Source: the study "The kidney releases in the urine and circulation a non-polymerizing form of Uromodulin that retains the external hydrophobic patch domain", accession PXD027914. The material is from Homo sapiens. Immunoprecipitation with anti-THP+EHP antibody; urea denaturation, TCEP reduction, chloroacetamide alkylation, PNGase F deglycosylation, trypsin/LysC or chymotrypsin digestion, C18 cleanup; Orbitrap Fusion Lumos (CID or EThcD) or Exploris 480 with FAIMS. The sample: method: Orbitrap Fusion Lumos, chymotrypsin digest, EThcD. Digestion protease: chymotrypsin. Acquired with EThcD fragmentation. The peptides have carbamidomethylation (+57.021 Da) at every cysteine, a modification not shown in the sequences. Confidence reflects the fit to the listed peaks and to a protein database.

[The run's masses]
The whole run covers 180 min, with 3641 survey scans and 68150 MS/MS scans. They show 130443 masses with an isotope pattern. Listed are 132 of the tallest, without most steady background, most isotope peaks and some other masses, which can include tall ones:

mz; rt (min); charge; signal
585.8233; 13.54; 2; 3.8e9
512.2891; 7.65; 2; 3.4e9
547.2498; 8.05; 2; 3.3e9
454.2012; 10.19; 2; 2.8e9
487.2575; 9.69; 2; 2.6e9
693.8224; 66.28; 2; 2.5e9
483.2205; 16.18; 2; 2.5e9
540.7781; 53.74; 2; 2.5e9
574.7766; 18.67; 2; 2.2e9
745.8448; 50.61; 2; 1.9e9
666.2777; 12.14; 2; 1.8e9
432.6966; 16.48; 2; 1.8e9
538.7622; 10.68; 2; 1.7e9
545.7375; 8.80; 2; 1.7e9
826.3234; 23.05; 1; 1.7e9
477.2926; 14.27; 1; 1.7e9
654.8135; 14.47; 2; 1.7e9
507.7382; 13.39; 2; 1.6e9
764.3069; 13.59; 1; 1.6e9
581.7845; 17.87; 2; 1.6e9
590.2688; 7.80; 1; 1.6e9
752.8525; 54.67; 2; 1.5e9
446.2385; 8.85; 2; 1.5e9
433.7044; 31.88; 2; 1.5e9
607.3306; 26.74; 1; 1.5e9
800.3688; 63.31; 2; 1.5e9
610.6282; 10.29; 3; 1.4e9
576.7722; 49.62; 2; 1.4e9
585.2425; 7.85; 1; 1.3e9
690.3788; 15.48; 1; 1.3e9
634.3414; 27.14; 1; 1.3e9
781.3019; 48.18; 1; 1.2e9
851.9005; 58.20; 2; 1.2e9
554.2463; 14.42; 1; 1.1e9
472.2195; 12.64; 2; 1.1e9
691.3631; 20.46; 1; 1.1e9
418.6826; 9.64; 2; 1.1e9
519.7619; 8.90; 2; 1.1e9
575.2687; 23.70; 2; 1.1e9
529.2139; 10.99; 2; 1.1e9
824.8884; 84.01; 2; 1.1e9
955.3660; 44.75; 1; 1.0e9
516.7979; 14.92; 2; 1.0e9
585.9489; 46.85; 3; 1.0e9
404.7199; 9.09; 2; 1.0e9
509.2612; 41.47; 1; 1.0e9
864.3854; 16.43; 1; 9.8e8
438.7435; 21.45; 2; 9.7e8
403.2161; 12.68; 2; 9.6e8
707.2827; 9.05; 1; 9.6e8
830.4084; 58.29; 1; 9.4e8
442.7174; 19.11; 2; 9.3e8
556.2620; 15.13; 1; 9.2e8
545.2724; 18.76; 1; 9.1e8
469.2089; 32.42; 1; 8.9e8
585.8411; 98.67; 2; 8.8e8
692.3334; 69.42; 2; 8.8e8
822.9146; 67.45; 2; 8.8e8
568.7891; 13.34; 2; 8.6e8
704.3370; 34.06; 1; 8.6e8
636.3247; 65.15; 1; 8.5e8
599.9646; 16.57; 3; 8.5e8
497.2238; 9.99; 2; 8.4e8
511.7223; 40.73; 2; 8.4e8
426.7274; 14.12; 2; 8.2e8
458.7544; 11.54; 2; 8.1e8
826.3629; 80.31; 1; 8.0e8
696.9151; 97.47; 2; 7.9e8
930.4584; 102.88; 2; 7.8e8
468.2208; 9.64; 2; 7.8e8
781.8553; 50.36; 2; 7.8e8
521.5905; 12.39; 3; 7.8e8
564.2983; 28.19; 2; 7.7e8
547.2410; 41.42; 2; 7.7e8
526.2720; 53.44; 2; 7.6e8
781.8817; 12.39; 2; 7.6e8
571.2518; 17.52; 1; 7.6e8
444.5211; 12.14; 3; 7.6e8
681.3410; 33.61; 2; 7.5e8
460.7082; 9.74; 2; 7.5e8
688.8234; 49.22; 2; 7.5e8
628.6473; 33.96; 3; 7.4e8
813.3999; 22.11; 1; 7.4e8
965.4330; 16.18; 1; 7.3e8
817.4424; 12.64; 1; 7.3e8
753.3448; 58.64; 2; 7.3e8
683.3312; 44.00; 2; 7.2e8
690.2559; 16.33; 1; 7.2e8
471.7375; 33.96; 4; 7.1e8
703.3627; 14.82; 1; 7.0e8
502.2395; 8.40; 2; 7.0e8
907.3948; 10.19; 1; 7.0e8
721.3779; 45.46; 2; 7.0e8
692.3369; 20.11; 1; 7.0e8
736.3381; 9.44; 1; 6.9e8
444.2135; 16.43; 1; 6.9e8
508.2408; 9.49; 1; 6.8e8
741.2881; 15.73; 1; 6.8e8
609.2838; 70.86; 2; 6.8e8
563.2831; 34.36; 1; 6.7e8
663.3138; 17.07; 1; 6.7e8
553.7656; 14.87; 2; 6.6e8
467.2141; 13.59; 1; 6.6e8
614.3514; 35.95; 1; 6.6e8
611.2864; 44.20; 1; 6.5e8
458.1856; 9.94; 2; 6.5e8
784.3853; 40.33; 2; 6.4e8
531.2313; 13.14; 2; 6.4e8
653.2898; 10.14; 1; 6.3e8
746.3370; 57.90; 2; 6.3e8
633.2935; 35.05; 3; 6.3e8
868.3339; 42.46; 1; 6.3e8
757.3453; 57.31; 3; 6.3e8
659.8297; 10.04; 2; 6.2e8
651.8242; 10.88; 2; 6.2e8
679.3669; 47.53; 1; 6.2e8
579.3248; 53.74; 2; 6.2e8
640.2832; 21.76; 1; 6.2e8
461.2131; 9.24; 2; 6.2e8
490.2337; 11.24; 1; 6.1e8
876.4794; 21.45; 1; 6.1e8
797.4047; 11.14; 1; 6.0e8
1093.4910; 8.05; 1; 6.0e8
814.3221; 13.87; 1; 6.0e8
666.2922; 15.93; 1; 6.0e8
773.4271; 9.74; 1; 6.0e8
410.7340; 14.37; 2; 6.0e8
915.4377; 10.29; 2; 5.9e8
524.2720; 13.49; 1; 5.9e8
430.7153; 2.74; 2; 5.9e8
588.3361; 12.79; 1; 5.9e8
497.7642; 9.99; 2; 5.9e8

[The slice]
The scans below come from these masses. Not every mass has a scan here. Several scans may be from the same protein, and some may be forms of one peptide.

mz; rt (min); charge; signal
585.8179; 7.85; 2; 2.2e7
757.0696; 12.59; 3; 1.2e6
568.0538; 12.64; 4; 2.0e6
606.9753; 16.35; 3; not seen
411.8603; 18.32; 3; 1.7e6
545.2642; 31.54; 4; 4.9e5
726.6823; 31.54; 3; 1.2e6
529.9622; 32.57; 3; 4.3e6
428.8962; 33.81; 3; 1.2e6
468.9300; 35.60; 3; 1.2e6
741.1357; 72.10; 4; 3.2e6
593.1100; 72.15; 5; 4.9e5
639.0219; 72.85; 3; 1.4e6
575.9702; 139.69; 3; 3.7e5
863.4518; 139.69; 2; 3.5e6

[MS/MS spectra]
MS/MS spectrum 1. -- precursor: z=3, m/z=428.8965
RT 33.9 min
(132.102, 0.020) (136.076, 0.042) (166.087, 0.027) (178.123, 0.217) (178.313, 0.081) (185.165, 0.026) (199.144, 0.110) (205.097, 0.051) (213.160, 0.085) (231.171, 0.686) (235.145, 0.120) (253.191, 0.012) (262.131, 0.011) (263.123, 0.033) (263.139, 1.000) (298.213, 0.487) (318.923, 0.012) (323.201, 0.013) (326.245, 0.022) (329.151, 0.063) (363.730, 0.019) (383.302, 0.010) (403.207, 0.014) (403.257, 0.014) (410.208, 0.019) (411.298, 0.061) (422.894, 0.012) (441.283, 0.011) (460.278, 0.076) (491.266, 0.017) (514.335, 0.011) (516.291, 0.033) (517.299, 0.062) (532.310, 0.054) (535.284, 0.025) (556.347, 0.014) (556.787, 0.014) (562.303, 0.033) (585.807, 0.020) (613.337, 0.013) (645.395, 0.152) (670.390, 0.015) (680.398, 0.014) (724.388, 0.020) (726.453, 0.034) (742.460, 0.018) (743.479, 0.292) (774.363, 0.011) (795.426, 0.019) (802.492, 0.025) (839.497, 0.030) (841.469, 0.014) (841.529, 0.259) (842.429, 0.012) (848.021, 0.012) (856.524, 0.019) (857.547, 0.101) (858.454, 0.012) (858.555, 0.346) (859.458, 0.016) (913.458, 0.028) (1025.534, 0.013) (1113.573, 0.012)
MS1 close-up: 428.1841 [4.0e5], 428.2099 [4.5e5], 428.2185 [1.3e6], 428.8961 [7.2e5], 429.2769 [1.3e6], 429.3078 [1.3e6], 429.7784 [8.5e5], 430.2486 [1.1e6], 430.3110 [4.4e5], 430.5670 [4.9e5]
Best match: VGSMVADVHRTL
Posterior probability: 90%
Assignments:
(132.102, 0.020)[y1] (136.076, 0.042)[none] (166.087, 0.027)[none] (178.123, 0.217)[none] (178.313, 0.081)[none] (185.165, 0.026)[none] (199.144, 0.110)[none] (205.097, 0.051)[none] (213.160, 0.085)[none] (231.171, 0.686)[none] (235.145, 0.120)[none] (253.191, 0.012)[none] (262.131, 0.011)[none] (263.123, 0.033)[none] (263.139, 1.000)[none] (298.213, 0.487)[none] (318.923, 0.012)[none] (323.201, 0.013)[none] (326.245, 0.022)[none] (329.151, 0.063)[none] (363.730, 0.019)[none] (383.302, 0.010)[none] (403.207, 0.014)[none] (403.257, 0.014)[none] (410.208, 0.019)[none] (411.298, 0.061)[none] (422.894, 0.012)[precursor-H2O 3+] (441.283, 0.011)[none] (460.278, 0.076)[none] (491.266, 0.017)[c5] (514.335, 0.011)[none] (516.291, 0.033)[none] (517.299, 0.062)[none] (532.310, 0.054)[none] (535.284, 0.025)[c10 2+] (556.347, 0.014)[none] (556.787, 0.014)[z10 2+] (562.303, 0.033)[c6] (585.807, 0.020)[c11 2+] (613.337, 0.013)[none] (645.395, 0.152)[none] (670.390, 0.015)[none] (680.398, 0.014)[none] (724.388, 0.020)[z6] (726.453, 0.034)[none] (742.460, 0.018)[none] (743.479, 0.292)[none] (774.363, 0.011)[none] (795.426, 0.019)[z7] (802.492, 0.025)[none] (839.497, 0.030)[none] (841.469, 0.014)[none] (841.529, 0.259)[none] (842.429, 0.012)[none] (848.021, 0.012)[none] (856.524, 0.019)[none] (857.547, 0.101)[none] (858.454, 0.012)[none] (858.555, 0.346)[none] (859.458, 0.016)[none] (913.458, 0.028)[c9] (1025.534, 0.013)[z9] (1113.573, 0.012)[z10+H]

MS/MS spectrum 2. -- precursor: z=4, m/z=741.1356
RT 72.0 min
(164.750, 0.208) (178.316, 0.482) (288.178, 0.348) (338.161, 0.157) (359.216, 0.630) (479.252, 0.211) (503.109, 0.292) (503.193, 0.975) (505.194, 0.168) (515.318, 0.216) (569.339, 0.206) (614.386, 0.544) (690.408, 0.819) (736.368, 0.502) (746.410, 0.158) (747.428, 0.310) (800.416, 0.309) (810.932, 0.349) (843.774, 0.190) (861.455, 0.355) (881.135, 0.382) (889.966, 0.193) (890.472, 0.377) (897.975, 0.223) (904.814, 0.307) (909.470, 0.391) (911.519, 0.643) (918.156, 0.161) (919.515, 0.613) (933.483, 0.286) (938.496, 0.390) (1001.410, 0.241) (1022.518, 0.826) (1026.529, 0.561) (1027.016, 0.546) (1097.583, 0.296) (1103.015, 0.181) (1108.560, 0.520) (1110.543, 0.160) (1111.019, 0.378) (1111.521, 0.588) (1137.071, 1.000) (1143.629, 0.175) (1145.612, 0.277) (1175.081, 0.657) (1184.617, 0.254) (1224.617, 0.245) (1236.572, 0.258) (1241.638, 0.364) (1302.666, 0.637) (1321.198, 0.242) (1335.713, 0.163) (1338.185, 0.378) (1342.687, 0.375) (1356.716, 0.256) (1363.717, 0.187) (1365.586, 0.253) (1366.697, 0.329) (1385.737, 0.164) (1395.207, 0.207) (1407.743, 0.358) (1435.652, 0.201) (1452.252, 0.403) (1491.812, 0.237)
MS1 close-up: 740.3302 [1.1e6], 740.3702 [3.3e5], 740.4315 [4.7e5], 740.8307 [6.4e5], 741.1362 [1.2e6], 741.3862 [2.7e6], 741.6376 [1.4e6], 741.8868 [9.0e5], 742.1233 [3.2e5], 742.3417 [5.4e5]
Best match: RGGARVEPADASGTEKAFEPATGRVIATF
Posterior probability: 99%
Assignments:
(164.750, 0.208)[none] (178.316, 0.482)[none] (288.178, 0.348)[c3] (338.161, 0.157)[none] (359.216, 0.630)[c4] (479.252, 0.211)[none] (503.109, 0.292)[none] (503.193, 0.975)[none] (505.194, 0.168)[none] (515.318, 0.216)[c5] (569.339, 0.206)[none] (614.386, 0.544)[c6] (690.408, 0.819)[z6] (736.368, 0.502)[c15 2+] (746.410, 0.158)[z14 2+] (747.428, 0.310)[z7] (800.416, 0.309)[c16 2+] (810.932, 0.349)[z15 2+] (843.774, 0.190)[none] (861.455, 0.355)[z16 2+] (881.135, 0.382)[c26 3+] (889.966, 0.193)[z17 2+] (890.472, 0.377)[z17 2+ isotope] (897.975, 0.223)[y17 2+] (904.814, 0.307)[c27 3+] (909.470, 0.391)[c18 2+] (911.519, 0.643)[c9] (918.156, 0.161)[none] (919.515, 0.613)[z9] (933.483, 0.286)[z18 2+] (938.496, 0.390)[c28 3+] (1001.410, 0.241)[none] (1022.518, 0.826)[c20 2+] (1026.529, 0.561)[none] (1027.016, 0.546)[none] (1097.583, 0.296)[c11] (1103.015, 0.181)[none] (1108.560, 0.520)[c22 2+] (1110.543, 0.160)[none] (1111.019, 0.378)[none] (1111.521, 0.588)[none] (1137.071, 1.000)[c23 2+] (1143.629, 0.175)[y11-H2O] (1145.612, 0.277)[z11] (1175.081, 0.657)[z23 2+] (1184.617, 0.254)[c12] (1224.617, 0.245)[b13] (1236.572, 0.258)[none] (1241.638, 0.364)[c13] (1302.666, 0.637)[z25 2+] (1321.198, 0.242)[c26 2+] (1335.713, 0.163)[none] (1338.185, 0.378)[z26 2+] (1342.687, 0.375)[c14] (1356.716, 0.256)[c27 2+] (1363.717, 0.187)[z13] (1365.586, 0.253)[none] (1366.697, 0.329)[z27 2+] (1385.737, 0.164)[none] (1395.207, 0.207)[z28 2+] (1407.743, 0.358)[none] (1435.652, 0.201)[none] (1452.252, 0.403)[none] (1491.812, 0.237)[z14]

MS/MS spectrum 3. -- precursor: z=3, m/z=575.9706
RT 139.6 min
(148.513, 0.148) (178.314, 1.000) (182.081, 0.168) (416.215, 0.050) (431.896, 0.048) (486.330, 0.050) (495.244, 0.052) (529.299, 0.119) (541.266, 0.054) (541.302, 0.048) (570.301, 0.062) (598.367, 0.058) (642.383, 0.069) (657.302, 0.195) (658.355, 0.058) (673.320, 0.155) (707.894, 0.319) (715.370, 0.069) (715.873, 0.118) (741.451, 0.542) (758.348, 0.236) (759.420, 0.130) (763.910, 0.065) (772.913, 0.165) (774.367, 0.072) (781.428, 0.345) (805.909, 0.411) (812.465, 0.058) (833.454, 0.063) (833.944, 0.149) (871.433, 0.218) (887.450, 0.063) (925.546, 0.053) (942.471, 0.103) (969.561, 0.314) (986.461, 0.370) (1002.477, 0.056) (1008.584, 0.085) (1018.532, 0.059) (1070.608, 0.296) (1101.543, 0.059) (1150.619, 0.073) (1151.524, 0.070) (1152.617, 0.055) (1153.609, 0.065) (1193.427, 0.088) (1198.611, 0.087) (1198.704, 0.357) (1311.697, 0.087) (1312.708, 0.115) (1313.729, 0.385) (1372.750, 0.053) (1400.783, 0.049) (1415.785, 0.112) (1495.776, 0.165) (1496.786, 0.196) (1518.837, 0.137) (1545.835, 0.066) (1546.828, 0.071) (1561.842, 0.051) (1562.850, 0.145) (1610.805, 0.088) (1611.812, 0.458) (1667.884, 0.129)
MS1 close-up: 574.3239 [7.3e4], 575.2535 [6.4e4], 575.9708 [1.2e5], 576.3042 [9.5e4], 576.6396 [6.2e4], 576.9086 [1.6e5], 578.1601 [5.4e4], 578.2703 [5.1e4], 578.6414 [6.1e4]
Best match: VDSPIIVDITKDTFY
Posterior probability: 99%
Assignments:
(148.513, 0.148)[none] (178.314, 1.000)[none] (182.081, 0.168)[y1] (416.215, 0.050)[c4] (431.896, 0.048)[none] (486.330, 0.050)[none] (495.244, 0.052)[none] (529.299, 0.119)[c5] (541.266, 0.054)[none] (541.302, 0.048)[none] (570.301, 0.062)[none] (598.367, 0.058)[none] (642.383, 0.069)[c6] (657.302, 0.195)[z5] (658.355, 0.058)[none] (673.320, 0.155)[y5] (707.894, 0.319)[c13 2+] (715.370, 0.069)[none] (715.873, 0.118)[none] (741.451, 0.542)[c7] (758.348, 0.236)[z6] (759.420, 0.130)[none] (763.910, 0.065)[b14-H2O 2+] (772.913, 0.165)[b14 2+] (774.367, 0.072)[y6] (781.428, 0.345)[c14 2+] (805.909, 0.411)[z14 2+] (812.465, 0.058)[none] (833.454, 0.063)[none] (833.944, 0.149)[none] (871.433, 0.218)[z7] (887.450, 0.063)[y7] (925.546, 0.053)[none] (942.471, 0.103)[none] (969.561, 0.314)[c9] (986.461, 0.370)[z8] (1002.477, 0.056)[y8] (1008.584, 0.085)[none] (1018.532, 0.059)[none] (1070.608, 0.296)[c10] (1101.543, 0.059)[y9] (1150.619, 0.073)[none] (1151.524, 0.070)[none] (1152.617, 0.055)[none] (1153.609, 0.065)[none] (1193.427, 0.088)[none] (1198.611, 0.087)[z10] (1198.704, 0.357)[c11] (1311.697, 0.087)[z11] (1312.708, 0.115)[z11+H] (1313.729, 0.385)[c12] (1372.750, 0.053)[none] (1400.783, 0.049)[none] (1415.785, 0.112)[none] (1495.776, 0.165)[z13] (1496.786, 0.196)[z13+H] (1518.837, 0.137)[none] (1545.835, 0.066)[none] (1546.828, 0.071)[none] (1561.842, 0.051)[c14] (1562.850, 0.145)[none] (1610.805, 0.088)[z14] (1611.812, 0.458)[z14+H] (1667.884, 0.129)[none]

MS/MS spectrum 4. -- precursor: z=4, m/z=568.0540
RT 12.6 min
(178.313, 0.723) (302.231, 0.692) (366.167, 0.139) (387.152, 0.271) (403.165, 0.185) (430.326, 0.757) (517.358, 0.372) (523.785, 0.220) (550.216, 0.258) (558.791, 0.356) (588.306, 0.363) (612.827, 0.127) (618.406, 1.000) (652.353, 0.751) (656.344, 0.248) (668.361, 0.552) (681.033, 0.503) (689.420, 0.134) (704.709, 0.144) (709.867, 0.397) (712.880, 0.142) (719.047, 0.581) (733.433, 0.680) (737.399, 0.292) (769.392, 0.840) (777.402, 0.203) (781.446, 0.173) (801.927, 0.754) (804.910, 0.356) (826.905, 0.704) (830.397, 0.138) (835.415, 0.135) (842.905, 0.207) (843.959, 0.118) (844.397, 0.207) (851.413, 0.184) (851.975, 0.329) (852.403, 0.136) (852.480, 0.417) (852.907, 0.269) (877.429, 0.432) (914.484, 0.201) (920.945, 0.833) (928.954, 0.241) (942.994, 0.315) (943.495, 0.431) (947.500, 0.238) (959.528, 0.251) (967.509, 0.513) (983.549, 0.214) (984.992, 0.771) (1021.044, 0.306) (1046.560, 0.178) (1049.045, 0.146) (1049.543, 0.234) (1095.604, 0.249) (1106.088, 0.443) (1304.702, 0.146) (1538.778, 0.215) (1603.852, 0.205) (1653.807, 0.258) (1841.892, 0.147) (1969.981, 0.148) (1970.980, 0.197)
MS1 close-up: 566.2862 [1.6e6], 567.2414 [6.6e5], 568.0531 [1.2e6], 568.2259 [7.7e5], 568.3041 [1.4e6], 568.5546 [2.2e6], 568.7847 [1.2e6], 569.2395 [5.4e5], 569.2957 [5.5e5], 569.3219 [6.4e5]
Best match: RKKSTDEPSEKDALQPGRNL
Posterior probability: 99%
Assignments:
(178.313, 0.723)[none] (302.231, 0.692)[c2] (366.167, 0.139)[none] (387.152, 0.271)[none] (403.165, 0.185)[none] (430.326, 0.757)[c3] (517.358, 0.372)[c4] (523.785, 0.220)[c9 2+] (550.216, 0.258)[none] (558.791, 0.356)[none] (588.306, 0.363)[c10 2+] (612.827, 0.127)[z11 2+] (618.406, 1.000)[c5] (652.353, 0.751)[c11 2+] (656.344, 0.248)[z12 2+] (668.361, 0.552)[z6] (681.033, 0.503)[c18 3+] (689.420, 0.134)[none] (704.709, 0.144)[none] (709.867, 0.397)[c12 2+] (712.880, 0.142)[y13 2+] (719.047, 0.581)[c19 3+] (733.433, 0.680)[c6] (737.399, 0.292)[none] (769.392, 0.840)[z14 2+] (777.402, 0.203)[y14 2+] (781.446, 0.173)[z7] (801.927, 0.754)[c14 2+] (804.910, 0.356)[none] (826.905, 0.704)[z15 2+] (830.397, 0.138)[none] (835.415, 0.135)[none] (842.905, 0.207)[none] (843.959, 0.118)[none] (844.397, 0.207)[none] (851.413, 0.184)[none] (851.975, 0.329)[none] (852.403, 0.136)[none] (852.480, 0.417)[z8] (852.907, 0.269)[none] (877.429, 0.432)[z16 2+] (914.484, 0.201)[c16 2+] (920.945, 0.833)[z17 2+] (928.954, 0.241)[y17 2+] (942.994, 0.315)[c17 2+] (943.495, 0.431)[c17 2+ isotope] (947.500, 0.238)[none] (959.528, 0.251)[c8] (967.509, 0.513)[z9] (983.549, 0.214)[none] (984.992, 0.771)[z18 2+] (1021.044, 0.306)[c18 2+] (1046.560, 0.178)[c9] (1049.045, 0.146)[z19 2+] (1049.543, 0.234)[z19 2+ isotope] (1095.604, 0.249)[z10] (1106.088, 0.443)[none] (1304.702, 0.146)[none] (1538.778, 0.215)[z14+H] (1603.852, 0.205)[none] (1653.807, 0.258)[z15+H] (1841.892, 0.147)[z17+H] (1969.981, 0.148)[z18+H] (1970.980, 0.197)[z18+H isotope]

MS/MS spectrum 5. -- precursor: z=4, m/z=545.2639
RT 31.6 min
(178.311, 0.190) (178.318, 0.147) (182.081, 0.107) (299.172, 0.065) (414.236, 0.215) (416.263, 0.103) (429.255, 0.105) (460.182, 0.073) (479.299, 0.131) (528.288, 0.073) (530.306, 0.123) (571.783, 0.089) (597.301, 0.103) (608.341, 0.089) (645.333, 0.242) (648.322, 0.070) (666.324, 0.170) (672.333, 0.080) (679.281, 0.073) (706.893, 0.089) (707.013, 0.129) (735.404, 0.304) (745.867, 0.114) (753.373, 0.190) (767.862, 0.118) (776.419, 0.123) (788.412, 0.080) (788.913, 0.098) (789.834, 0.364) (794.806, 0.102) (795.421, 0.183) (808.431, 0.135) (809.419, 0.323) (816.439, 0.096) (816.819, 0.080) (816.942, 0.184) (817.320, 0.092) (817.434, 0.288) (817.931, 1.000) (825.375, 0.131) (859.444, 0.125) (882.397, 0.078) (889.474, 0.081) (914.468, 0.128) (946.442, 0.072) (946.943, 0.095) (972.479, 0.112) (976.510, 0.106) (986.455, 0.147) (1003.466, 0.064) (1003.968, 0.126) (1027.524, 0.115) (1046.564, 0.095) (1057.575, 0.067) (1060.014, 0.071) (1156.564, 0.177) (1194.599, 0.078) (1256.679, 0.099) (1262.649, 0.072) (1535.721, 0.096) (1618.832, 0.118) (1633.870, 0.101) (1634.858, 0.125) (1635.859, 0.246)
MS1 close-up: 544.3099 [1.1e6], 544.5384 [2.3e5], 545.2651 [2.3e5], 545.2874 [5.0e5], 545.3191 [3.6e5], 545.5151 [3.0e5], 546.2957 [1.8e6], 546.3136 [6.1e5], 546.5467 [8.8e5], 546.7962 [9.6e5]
Best match: VGNKNDDPERKVVETEDAY
Posterior probability: 99%
Assignments:
(178.311, 0.190)[none] (178.318, 0.147)[none] (182.081, 0.107)[y1] (299.172, 0.065)[none] (414.236, 0.215)[none] (416.263, 0.103)[c4] (429.255, 0.105)[none] (460.182, 0.073)[none] (479.299, 0.131)[none] (528.288, 0.073)[none] (530.306, 0.123)[c5] (571.783, 0.089)[c10 2+] (597.301, 0.103)[z10 2+] (608.341, 0.089)[none] (645.333, 0.242)[c6] (648.322, 0.070)[c17 3+] (666.324, 0.170)[b18 3+] (672.333, 0.080)[none] (679.281, 0.073)[none] (706.893, 0.089)[none] (707.013, 0.129)[none] (735.404, 0.304)[none] (745.867, 0.114)[none] (753.373, 0.190)[none] (767.862, 0.118)[z13 2+] (776.419, 0.123)[none] (788.412, 0.080)[none] (788.913, 0.098)[none] (789.834, 0.364)[none] (794.806, 0.102)[none] (795.421, 0.183)[none] (808.431, 0.135)[none] (809.419, 0.323)[none] (816.439, 0.096)[none] (816.819, 0.080)[none] (816.942, 0.184)[none] (817.320, 0.092)[none] (817.434, 0.288)[none] (817.931, 1.000)[none] (825.375, 0.131)[z14 2+] (859.444, 0.125)[none] (882.397, 0.078)[z15 2+] (889.474, 0.081)[none] (914.468, 0.128)[c16 2+] (946.442, 0.072)[z16 2+] (946.943, 0.095)[z16 2+ isotope] (972.479, 0.112)[none] (976.510, 0.106)[none] (986.455, 0.147)[c9] (1003.466, 0.064)[z17 2+] (1003.968, 0.126)[z17 2+ isotope] (1027.524, 0.115)[none] (1046.564, 0.095)[none] (1057.575, 0.067)[none] (1060.014, 0.071)[none] (1156.564, 0.177)[none] (1194.599, 0.078)[z10+H] (1256.679, 0.099)[none] (1262.649, 0.072)[none] (1535.721, 0.096)[z13+H] (1618.832, 0.118)[none] (1633.870, 0.101)[none] (1634.858, 0.125)[none] (1635.859, 0.246)[none]

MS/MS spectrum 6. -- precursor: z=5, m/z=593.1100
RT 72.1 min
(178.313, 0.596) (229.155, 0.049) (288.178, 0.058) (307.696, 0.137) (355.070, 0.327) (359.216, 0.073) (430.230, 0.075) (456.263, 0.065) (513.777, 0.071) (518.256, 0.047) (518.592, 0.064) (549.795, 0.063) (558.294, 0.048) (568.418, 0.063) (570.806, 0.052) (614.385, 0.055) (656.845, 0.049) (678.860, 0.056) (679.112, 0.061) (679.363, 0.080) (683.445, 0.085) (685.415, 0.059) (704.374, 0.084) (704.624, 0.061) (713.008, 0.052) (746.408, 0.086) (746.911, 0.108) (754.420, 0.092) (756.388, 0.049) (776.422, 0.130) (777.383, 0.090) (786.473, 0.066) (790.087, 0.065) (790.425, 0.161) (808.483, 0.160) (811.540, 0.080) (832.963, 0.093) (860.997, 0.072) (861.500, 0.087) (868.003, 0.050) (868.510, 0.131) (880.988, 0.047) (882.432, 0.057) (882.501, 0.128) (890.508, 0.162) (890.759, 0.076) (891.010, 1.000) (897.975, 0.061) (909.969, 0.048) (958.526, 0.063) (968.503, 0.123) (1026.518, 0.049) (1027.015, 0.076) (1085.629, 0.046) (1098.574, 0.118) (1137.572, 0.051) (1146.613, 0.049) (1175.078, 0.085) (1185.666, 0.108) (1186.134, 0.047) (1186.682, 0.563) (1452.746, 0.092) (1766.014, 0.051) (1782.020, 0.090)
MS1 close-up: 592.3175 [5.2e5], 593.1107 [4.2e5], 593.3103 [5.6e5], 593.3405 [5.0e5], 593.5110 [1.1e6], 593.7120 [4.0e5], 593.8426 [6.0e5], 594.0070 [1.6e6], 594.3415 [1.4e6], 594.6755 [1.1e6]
The same neutral mass as scan 2, in a different charge state and at about the same time. Recurring here: that scan's c3, c4, c6, y17 2+, z14 2+ and z23 2+.
Best match: RGGARVEPADASGTEKAFEPATGRVIATF
Posterior probability: 90%
Assignments:
(178.313, 0.596)[none] (229.155, 0.049)[none] (288.178, 0.058)[c3] (307.696, 0.137)[c6 2+] (355.070, 0.327)[none] (359.216, 0.073)[c4] (430.230, 0.075)[none] (456.263, 0.065)[c9 2+] (513.777, 0.071)[c10 2+] (518.256, 0.047)[none] (518.592, 0.064)[none] (549.795, 0.063)[none] (558.294, 0.048)[none] (568.418, 0.063)[none] (570.806, 0.052)[none] (614.385, 0.055)[c6] (656.845, 0.049)[none] (678.860, 0.056)[none] (679.112, 0.061)[none] (679.363, 0.080)[none] (683.445, 0.085)[none] (685.415, 0.059)[none] (704.374, 0.084)[none] (704.624, 0.061)[none] (713.008, 0.052)[none] (746.408, 0.086)[z14 2+] (746.911, 0.108)[z14 2+ isotope] (754.420, 0.092)[y14 2+] (756.388, 0.049)[none] (776.422, 0.130)[none] (777.383, 0.090)[none] (786.473, 0.066)[none] (790.087, 0.065)[none] (790.425, 0.161)[none] (808.483, 0.160)[none] (811.540, 0.080)[none] (832.963, 0.093)[none] (860.997, 0.072)[none] (861.500, 0.087)[none] (868.003, 0.050)[none] (868.510, 0.131)[none] (880.988, 0.047)[none] (882.432, 0.057)[none] (882.501, 0.128)[none] (890.508, 0.162)[none] (890.759, 0.076)[none] (891.010, 1.000)[none] (897.975, 0.061)[y17 2+] (909.969, 0.048)[none] (958.526, 0.063)[none] (968.503, 0.123)[y19-NH3 2+] (1026.518, 0.049)[z20 2+] (1027.015, 0.076)[z20 2+ isotope] (1085.629, 0.046)[none] (1098.574, 0.118)[none] (1137.572, 0.051)[none] (1146.613, 0.049)[z11+H] (1175.078, 0.085)[z23 2+] (1185.666, 0.108)[none] (1186.134, 0.047)[none] (1186.682, 0.563)[none] (1452.746, 0.092)[none] (1766.014, 0.051)[none] (1782.020, 0.090)[none]

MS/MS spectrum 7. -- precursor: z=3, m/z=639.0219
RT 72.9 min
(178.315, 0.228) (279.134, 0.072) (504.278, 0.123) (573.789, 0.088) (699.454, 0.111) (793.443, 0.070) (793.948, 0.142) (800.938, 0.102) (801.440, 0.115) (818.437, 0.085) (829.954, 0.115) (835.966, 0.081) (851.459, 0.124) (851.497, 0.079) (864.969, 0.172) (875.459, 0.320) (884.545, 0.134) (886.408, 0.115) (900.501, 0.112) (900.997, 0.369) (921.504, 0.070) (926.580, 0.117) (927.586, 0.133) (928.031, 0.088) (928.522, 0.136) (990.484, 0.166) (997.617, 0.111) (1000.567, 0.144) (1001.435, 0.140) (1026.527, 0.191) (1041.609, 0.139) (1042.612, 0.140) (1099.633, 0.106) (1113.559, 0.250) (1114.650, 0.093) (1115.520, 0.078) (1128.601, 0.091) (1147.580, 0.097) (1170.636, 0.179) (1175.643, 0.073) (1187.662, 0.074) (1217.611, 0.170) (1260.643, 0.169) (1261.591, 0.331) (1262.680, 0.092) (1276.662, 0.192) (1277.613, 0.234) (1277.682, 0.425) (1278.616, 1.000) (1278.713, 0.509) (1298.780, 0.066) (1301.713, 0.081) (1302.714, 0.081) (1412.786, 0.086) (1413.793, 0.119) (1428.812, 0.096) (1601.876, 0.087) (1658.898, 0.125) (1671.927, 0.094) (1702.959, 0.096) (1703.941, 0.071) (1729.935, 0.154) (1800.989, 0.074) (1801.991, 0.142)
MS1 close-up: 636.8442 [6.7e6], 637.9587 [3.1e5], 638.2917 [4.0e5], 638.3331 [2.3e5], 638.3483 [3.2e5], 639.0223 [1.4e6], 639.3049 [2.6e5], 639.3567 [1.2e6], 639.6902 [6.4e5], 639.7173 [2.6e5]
Best match: GIAGSTNVTGDQVKKLDVL
Posterior probability: 99%
Assignments:
(178.315, 0.228)[none] (279.134, 0.072)[none] (504.278, 0.123)[c6] (573.789, 0.088)[none] (699.454, 0.111)[z6] (793.443, 0.070)[none] (793.948, 0.142)[c16 2+] (800.938, 0.102)[z15 2+] (801.440, 0.115)[z15 2+ isotope] (818.437, 0.085)[c9] (829.954, 0.115)[none] (835.966, 0.081)[none] (851.459, 0.124)[c17 2+] (851.497, 0.079)[none] (864.969, 0.172)[z17 2+] (875.459, 0.320)[c10] (884.545, 0.134)[none] (886.408, 0.115)[none] (900.501, 0.112)[none] (900.997, 0.369)[c18 2+] (921.504, 0.070)[z18 2+] (926.580, 0.117)[z8] (927.586, 0.133)[z8+H] (928.031, 0.088)[none] (928.522, 0.136)[none] (990.484, 0.166)[c11] (997.617, 0.111)[none] (1000.567, 0.144)[none] (1001.435, 0.140)[none] (1026.527, 0.191)[none] (1041.609, 0.139)[z9] (1042.612, 0.140)[z9+H] (1099.633, 0.106)[z10+H] (1113.559, 0.250)[none] (1114.650, 0.093)[y10] (1115.520, 0.078)[none] (1128.601, 0.091)[none] (1147.580, 0.097)[none] (1170.636, 0.179)[none] (1175.643, 0.073)[none] (1187.662, 0.074)[none] (1217.611, 0.170)[c13] (1260.643, 0.169)[none] (1261.591, 0.331)[none] (1262.680, 0.092)[none] (1276.662, 0.192)[none] (1277.613, 0.234)[none] (1277.682, 0.425)[none] (1278.616, 1.000)[none] (1278.713, 0.509)[none] (1298.780, 0.066)[none] (1301.713, 0.081)[none] (1302.714, 0.081)[none] (1412.786, 0.086)[z13] (1413.793, 0.119)[z13+H] (1428.812, 0.096)[y13] (1601.876, 0.087)[z15+H] (1658.898, 0.125)[z16+H] (1671.927, 0.094)[none] (1702.959, 0.096)[none] (1703.941, 0.071)[none] (1729.935, 0.154)[z17+H] (1800.989, 0.074)[c18] (1801.991, 0.142)[c18 isotope]

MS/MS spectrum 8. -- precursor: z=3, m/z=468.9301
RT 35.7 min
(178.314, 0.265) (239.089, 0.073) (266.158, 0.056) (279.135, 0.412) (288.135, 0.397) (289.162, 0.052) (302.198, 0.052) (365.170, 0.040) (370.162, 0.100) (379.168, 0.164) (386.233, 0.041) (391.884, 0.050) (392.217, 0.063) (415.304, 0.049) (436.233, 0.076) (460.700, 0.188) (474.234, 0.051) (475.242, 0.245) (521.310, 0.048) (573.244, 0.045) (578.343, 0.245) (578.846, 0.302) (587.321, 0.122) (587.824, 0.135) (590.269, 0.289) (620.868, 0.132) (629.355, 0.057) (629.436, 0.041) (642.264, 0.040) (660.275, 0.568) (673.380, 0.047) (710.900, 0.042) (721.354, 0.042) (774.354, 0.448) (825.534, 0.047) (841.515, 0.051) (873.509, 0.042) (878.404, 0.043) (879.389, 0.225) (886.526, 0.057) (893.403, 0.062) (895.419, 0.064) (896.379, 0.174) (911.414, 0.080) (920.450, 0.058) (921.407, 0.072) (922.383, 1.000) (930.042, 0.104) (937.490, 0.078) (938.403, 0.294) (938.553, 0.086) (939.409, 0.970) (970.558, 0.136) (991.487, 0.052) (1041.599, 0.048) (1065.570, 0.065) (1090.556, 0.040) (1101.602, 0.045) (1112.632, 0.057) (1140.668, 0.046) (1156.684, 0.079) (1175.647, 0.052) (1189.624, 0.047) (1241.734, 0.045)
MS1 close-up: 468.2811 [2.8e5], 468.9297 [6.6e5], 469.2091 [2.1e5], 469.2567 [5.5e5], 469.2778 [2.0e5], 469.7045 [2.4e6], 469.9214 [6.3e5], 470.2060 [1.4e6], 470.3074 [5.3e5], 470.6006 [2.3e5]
Best match: AKVVLTDPEAAKY
Posterior probability: 90%
Assignments:
(178.314, 0.265)[none] (239.089, 0.073)[none] (266.158, 0.056)[none] (279.135, 0.412)[none] (288.135, 0.397)[none] (289.162, 0.052)[none] (302.198, 0.052)[none] (365.170, 0.040)[none] (370.162, 0.100)[none] (379.168, 0.164)[none] (386.233, 0.041)[none] (391.884, 0.050)[none] (392.217, 0.063)[none] (415.304, 0.049)[c4] (436.233, 0.076)[z4] (460.700, 0.188)[none] (474.234, 0.051)[none] (475.242, 0.245)[none] (521.310, 0.048)[none] (573.244, 0.045)[none] (578.343, 0.245)[none] (578.846, 0.302)[none] (587.321, 0.122)[none] (587.824, 0.135)[none] (590.269, 0.289)[none] (620.868, 0.132)[c12 2+] (629.355, 0.057)[none] (629.436, 0.041)[c6] (642.264, 0.040)[none] (660.275, 0.568)[none] (673.380, 0.047)[none] (710.900, 0.042)[none] (721.354, 0.042)[none] (774.354, 0.448)[none] (825.534, 0.047)[none] (841.515, 0.051)[c8] (873.509, 0.042)[none] (878.404, 0.043)[z8] (879.389, 0.225)[none] (886.526, 0.057)[none] (893.403, 0.062)[none] (895.419, 0.064)[none] (896.379, 0.174)[none] (911.414, 0.080)[none] (920.450, 0.058)[none] (921.407, 0.072)[none] (922.383, 1.000)[none] (930.042, 0.104)[none] (937.490, 0.078)[none] (938.403, 0.294)[none] (938.553, 0.086)[none] (939.409, 0.970)[none] (970.558, 0.136)[c9] (991.487, 0.052)[z9] (1041.599, 0.048)[c10] (1065.570, 0.065)[none] (1090.556, 0.040)[z10] (1101.602, 0.045)[none] (1112.632, 0.057)[c11] (1140.668, 0.046)[none] (1156.684, 0.079)[none] (1175.647, 0.052)[none] (1189.624, 0.047)[z11] (1241.734, 0.045)[none]

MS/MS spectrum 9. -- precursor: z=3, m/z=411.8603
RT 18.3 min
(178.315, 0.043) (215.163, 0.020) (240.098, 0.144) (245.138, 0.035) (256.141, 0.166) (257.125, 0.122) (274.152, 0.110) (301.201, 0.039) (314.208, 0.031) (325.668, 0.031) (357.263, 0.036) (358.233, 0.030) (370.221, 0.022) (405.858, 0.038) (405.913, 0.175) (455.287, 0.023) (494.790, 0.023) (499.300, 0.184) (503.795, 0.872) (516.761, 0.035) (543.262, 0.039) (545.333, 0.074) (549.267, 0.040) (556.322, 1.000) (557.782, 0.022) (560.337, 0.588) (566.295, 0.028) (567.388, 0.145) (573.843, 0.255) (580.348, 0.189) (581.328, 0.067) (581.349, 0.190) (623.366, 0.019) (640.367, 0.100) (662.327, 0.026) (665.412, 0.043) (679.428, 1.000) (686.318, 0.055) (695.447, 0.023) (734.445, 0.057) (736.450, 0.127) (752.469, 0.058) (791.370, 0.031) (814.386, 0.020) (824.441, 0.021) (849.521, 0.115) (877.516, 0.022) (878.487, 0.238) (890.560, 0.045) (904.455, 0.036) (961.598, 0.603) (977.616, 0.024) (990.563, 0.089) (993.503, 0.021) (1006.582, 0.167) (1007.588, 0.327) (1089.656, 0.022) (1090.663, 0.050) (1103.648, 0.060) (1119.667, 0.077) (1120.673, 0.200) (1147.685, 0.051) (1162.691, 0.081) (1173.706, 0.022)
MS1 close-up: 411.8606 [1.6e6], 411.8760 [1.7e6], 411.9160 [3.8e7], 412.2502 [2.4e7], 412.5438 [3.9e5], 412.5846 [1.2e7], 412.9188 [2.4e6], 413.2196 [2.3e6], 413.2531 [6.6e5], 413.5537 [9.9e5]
Best match: GFTPEHQRDF
Posterior probability: 80%
Assignments:
(178.315, 0.043)[none] (215.163, 0.020)[none] (240.098, 0.144)[none] (245.138, 0.035)[none] (256.141, 0.166)[none] (257.125, 0.122)[none] (274.152, 0.110)[none] (301.201, 0.039)[none] (314.208, 0.031)[none] (325.668, 0.031)[none] (357.263, 0.036)[none] (358.233, 0.030)[none] (370.221, 0.022)[none] (405.858, 0.038)[precursor-H2O 3+] (405.913, 0.175)[none] (455.287, 0.023)[none] (494.790, 0.023)[none] (499.300, 0.184)[none] (503.795, 0.872)[none] (516.761, 0.035)[none] (543.262, 0.039)[c9 2+] (545.333, 0.074)[none] (549.267, 0.040)[c5] (556.322, 1.000)[none] (557.782, 0.022)[none] (560.337, 0.588)[none] (566.295, 0.028)[none] (567.388, 0.145)[none] (573.843, 0.255)[none] (580.348, 0.189)[none] (581.328, 0.067)[none] (581.349, 0.190)[none] (623.366, 0.019)[none] (640.367, 0.100)[none] (662.327, 0.026)[none] (665.412, 0.043)[none] (679.428, 1.000)[none] (686.318, 0.055)[c6] (695.447, 0.023)[none] (734.445, 0.057)[none] (736.450, 0.127)[none] (752.469, 0.058)[none] (791.370, 0.031)[none] (814.386, 0.020)[c7] (824.441, 0.021)[none] (849.521, 0.115)[none] (877.516, 0.022)[none] (878.487, 0.238)[none] (890.560, 0.045)[none] (904.455, 0.036)[none] (961.598, 0.603)[none] (977.616, 0.024)[none] (990.563, 0.089)[none] (993.503, 0.021)[none] (1006.582, 0.167)[none] (1007.588, 0.327)[none] (1089.656, 0.022)[none] (1090.663, 0.050)[none] (1103.648, 0.060)[none] (1119.667, 0.077)[none] (1120.673, 0.200)[none] (1147.685, 0.051)[none] (1162.691, 0.081)[none] (1173.706, 0.022)[none]
Probably co-isolated: QQKPGQPPKLL, charge 3, m/z 411.92; its peaks: 257.125 b2, 567.388 y5, 695.447 y6, 752.469 y7, 849.521 y8, 977.616 y9

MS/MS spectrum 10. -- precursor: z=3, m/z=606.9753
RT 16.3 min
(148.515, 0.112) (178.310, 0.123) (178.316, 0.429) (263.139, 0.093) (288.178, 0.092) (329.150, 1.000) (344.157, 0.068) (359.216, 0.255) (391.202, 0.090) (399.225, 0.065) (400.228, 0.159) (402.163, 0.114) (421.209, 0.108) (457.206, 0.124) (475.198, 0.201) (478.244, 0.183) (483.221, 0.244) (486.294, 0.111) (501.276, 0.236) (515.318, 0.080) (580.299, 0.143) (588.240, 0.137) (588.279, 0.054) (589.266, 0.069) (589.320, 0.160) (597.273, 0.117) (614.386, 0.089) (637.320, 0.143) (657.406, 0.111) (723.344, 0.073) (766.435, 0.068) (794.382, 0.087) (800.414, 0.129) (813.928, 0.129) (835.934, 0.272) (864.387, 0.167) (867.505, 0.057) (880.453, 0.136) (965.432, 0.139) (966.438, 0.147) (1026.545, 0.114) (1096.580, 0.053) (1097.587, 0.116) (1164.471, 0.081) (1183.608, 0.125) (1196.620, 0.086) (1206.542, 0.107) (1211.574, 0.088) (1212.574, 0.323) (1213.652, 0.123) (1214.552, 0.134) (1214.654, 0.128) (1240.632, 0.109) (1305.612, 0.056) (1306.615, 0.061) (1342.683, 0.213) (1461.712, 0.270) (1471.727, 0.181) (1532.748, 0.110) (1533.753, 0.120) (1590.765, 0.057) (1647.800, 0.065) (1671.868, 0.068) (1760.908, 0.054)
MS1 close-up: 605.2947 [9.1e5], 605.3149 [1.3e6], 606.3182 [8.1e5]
Relative to scan 2, this peptide measures about 1142.61 Da lighter. Shared peaks include scan 2's c3, c4, c5, c6, c11, c14 and c16 2+.
Best match: RGGARVEPADASGTEKAF
Posterior probability: 99%
Assignments:
(148.515, 0.112)[none] (178.310, 0.123)[none] (178.316, 0.429)[none] (263.139, 0.093)[none] (288.178, 0.092)[c3] (329.150, 1.000)[none] (344.157, 0.068)[none] (359.216, 0.255)[c4] (391.202, 0.090)[none] (399.225, 0.065)[none] (400.228, 0.159)[none] (402.163, 0.114)[none] (421.209, 0.108)[none] (457.206, 0.124)[none] (475.198, 0.201)[none] (478.244, 0.183)[z4] (483.221, 0.244)[none] (486.294, 0.111)[none] (501.276, 0.236)[none] (515.318, 0.080)[c5] (580.299, 0.143)[z5+H] (588.240, 0.137)[none] (588.279, 0.054)[none] (589.266, 0.069)[none] (589.320, 0.160)[none] (597.273, 0.117)[none] (614.386, 0.089)[c6] (637.320, 0.143)[z6+H] (657.406, 0.111)[none] (723.344, 0.073)[z7] (766.435, 0.068)[none] (794.382, 0.087)[z8] (800.414, 0.129)[c16 2+] (813.928, 0.129)[none] (835.934, 0.272)[c17 2+] (864.387, 0.167)[none] (867.505, 0.057)[none] (880.453, 0.136)[none] (965.432, 0.139)[none] (966.438, 0.147)[none] (1026.545, 0.114)[c10] (1096.580, 0.053)[c11-H] (1097.587, 0.116)[c11] (1164.471, 0.081)[none] (1183.608, 0.125)[c12-H] (1196.620, 0.086)[none] (1206.542, 0.107)[z12] (1211.574, 0.088)[none] (1212.574, 0.323)[none] (1213.652, 0.123)[none] (1214.552, 0.134)[none] (1214.654, 0.128)[none] (1240.632, 0.109)[c13-H] (1305.612, 0.056)[z13] (1306.615, 0.061)[z13+H] (1342.683, 0.213)[c14] (1461.712, 0.270)[z14] (1471.727, 0.181)[c15] (1532.748, 0.110)[z15] (1533.753, 0.120)[z15+H] (1590.765, 0.057)[none] (1647.800, 0.065)[z17+H] (1671.868, 0.068)[none] (1760.908, 0.054)[none]

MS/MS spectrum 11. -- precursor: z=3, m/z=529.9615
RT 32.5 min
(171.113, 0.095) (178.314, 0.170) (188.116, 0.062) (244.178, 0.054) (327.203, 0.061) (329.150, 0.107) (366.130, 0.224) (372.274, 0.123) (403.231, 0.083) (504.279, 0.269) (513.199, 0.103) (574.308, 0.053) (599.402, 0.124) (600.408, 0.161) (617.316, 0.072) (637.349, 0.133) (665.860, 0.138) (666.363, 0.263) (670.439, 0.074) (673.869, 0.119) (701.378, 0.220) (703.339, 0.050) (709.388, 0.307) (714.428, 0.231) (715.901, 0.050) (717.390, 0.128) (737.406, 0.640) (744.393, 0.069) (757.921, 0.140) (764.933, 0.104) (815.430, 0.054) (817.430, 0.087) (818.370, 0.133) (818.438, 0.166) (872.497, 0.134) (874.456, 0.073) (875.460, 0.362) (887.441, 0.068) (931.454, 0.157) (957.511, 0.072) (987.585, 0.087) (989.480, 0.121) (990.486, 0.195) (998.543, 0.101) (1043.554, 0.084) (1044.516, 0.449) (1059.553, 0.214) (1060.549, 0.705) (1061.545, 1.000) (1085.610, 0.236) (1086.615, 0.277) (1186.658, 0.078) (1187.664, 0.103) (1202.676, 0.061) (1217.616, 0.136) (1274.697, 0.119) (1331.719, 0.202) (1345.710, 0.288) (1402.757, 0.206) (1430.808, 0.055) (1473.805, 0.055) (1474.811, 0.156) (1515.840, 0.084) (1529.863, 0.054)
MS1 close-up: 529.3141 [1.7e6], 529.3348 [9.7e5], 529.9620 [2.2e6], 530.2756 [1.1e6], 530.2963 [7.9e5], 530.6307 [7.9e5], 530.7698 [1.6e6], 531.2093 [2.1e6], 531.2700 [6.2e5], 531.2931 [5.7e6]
Compared with scan 7, the neutral mass is about 327.18 Da lighter. Shared peaks include that scan's c6, c9, c10, c11 and c13. Shifted by that mass, divided by the ion's charge: scan 7's c18 to 1473.805 (c15 here), c18 2+ to 737.406 (c15 2+ here), z6 to 372.274 (z3 here), z8 to 599.402 (z5 here), z9 to 714.428 (z6 here).
Best match: GIAGSTNVTGDQVKKL
Posterior probability: 99%
Assignments:
(171.113, 0.095)[b2] (178.314, 0.170)[none] (188.116, 0.062)[none] (244.178, 0.054)[z2] (327.203, 0.061)[none] (329.150, 0.107)[none] (366.130, 0.224)[none] (372.274, 0.123)[z3] (403.231, 0.083)[c5] (504.279, 0.269)[c6] (513.199, 0.103)[none] (574.308, 0.053)[none] (599.402, 0.124)[z5] (600.408, 0.161)[z5+H] (617.316, 0.072)[c7-H] (637.349, 0.133)[z12 2+] (665.860, 0.138)[z13 2+] (666.363, 0.263)[none] (670.439, 0.074)[none] (673.869, 0.119)[y13 2+] (701.378, 0.220)[z14 2+] (703.339, 0.050)[none] (709.388, 0.307)[y14 2+] (714.428, 0.231)[z6] (715.901, 0.050)[none] (717.390, 0.128)[c8] (737.406, 0.640)[c15 2+] (744.393, 0.069)[none] (757.921, 0.140)[z15 2+] (764.933, 0.104)[none] (815.430, 0.054)[none] (817.430, 0.087)[c9-H] (818.370, 0.133)[none] (818.438, 0.166)[c9] (872.497, 0.134)[z8] (874.456, 0.073)[c10-H] (875.460, 0.362)[c10] (887.441, 0.068)[none] (931.454, 0.157)[none] (957.511, 0.072)[none] (987.585, 0.087)[y9] (989.480, 0.121)[c11-H] (990.486, 0.195)[c11] (998.543, 0.101)[none] (1043.554, 0.084)[none] (1044.516, 0.449)[none] (1059.553, 0.214)[none] (1060.549, 0.705)[none] (1061.545, 1.000)[none] (1085.610, 0.236)[z10] (1086.615, 0.277)[z10+H] (1186.658, 0.078)[z11] (1187.664, 0.103)[z11+H] (1202.676, 0.061)[y11] (1217.616, 0.136)[c13] (1274.697, 0.119)[z12+H] (1331.719, 0.202)[z13+H] (1345.710, 0.288)[c14] (1402.757, 0.206)[z14+H] (1430.808, 0.055)[none] (1473.805, 0.055)[c15] (1474.811, 0.156)[none] (1515.840, 0.084)[z15+H] (1529.863, 0.054)[none]

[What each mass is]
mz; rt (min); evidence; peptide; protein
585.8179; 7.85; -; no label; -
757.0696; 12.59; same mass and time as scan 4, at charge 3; RKKSTDEPSEKDALQPGRNL; FBP1
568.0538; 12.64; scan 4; RKKSTDEPSEKDALQPGRNL; FBP1
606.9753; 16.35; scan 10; RGGARVEPADASGTEKAF; ALDH9A1
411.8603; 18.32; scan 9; GFTPEHQRDF (uncertain); GBA1, if the peptide is right
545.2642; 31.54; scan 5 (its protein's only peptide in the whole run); VGNKNDDPERKVVETEDAY; RAB35 (rests on one peptide)
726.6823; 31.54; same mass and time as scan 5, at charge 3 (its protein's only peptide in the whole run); VGNKNDDPERKVVETEDAY; RAB35 (rests on one peptide)
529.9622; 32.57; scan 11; GIAGSTNVTGDQVKKL; FBP1
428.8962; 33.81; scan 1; VGSMVADVHRTL; FBP1 (or a close relative)
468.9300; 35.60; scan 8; AKVVLTDPEAAKY; GBA1
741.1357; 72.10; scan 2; RGGARVEPADASGTEKAFEPATGRVIATF; ALDH9A1
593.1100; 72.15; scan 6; RGGARVEPADASGTEKAFEPATGRVIATF; ALDH9A1
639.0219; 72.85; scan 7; GIAGSTNVTGDQVKKLDVL; FBP1
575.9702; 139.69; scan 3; VDSPIIVDITKDTFY; GBA1
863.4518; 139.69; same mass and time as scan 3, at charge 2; VDSPIIVDITKDTFY; GBA1

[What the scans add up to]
- Scans 1, 4, 7 and 11: 4 peptides of Fructose-1,6-bisphosphatase 1 (FBP1, P09467). These scans cover residues 59-77, 141-160 and 246-257 of its 338 residues. 1 of the peptides could also come from a close relative.
- Scans 2, 6 and 10: 2 peptides of 4-trimethylaminobutyraldehyde dehydrogenase (ALDH9A1, P49189). These scans cover residues 15-43 of its 494 residues.
- Scans 3 and 8: 2 peptides of Lysosomal acid glucosylceramidase (GBA1, P04062). These scans cover residues 331-343 and 437-451 of its 536 residues. Scan 9 may belong here too.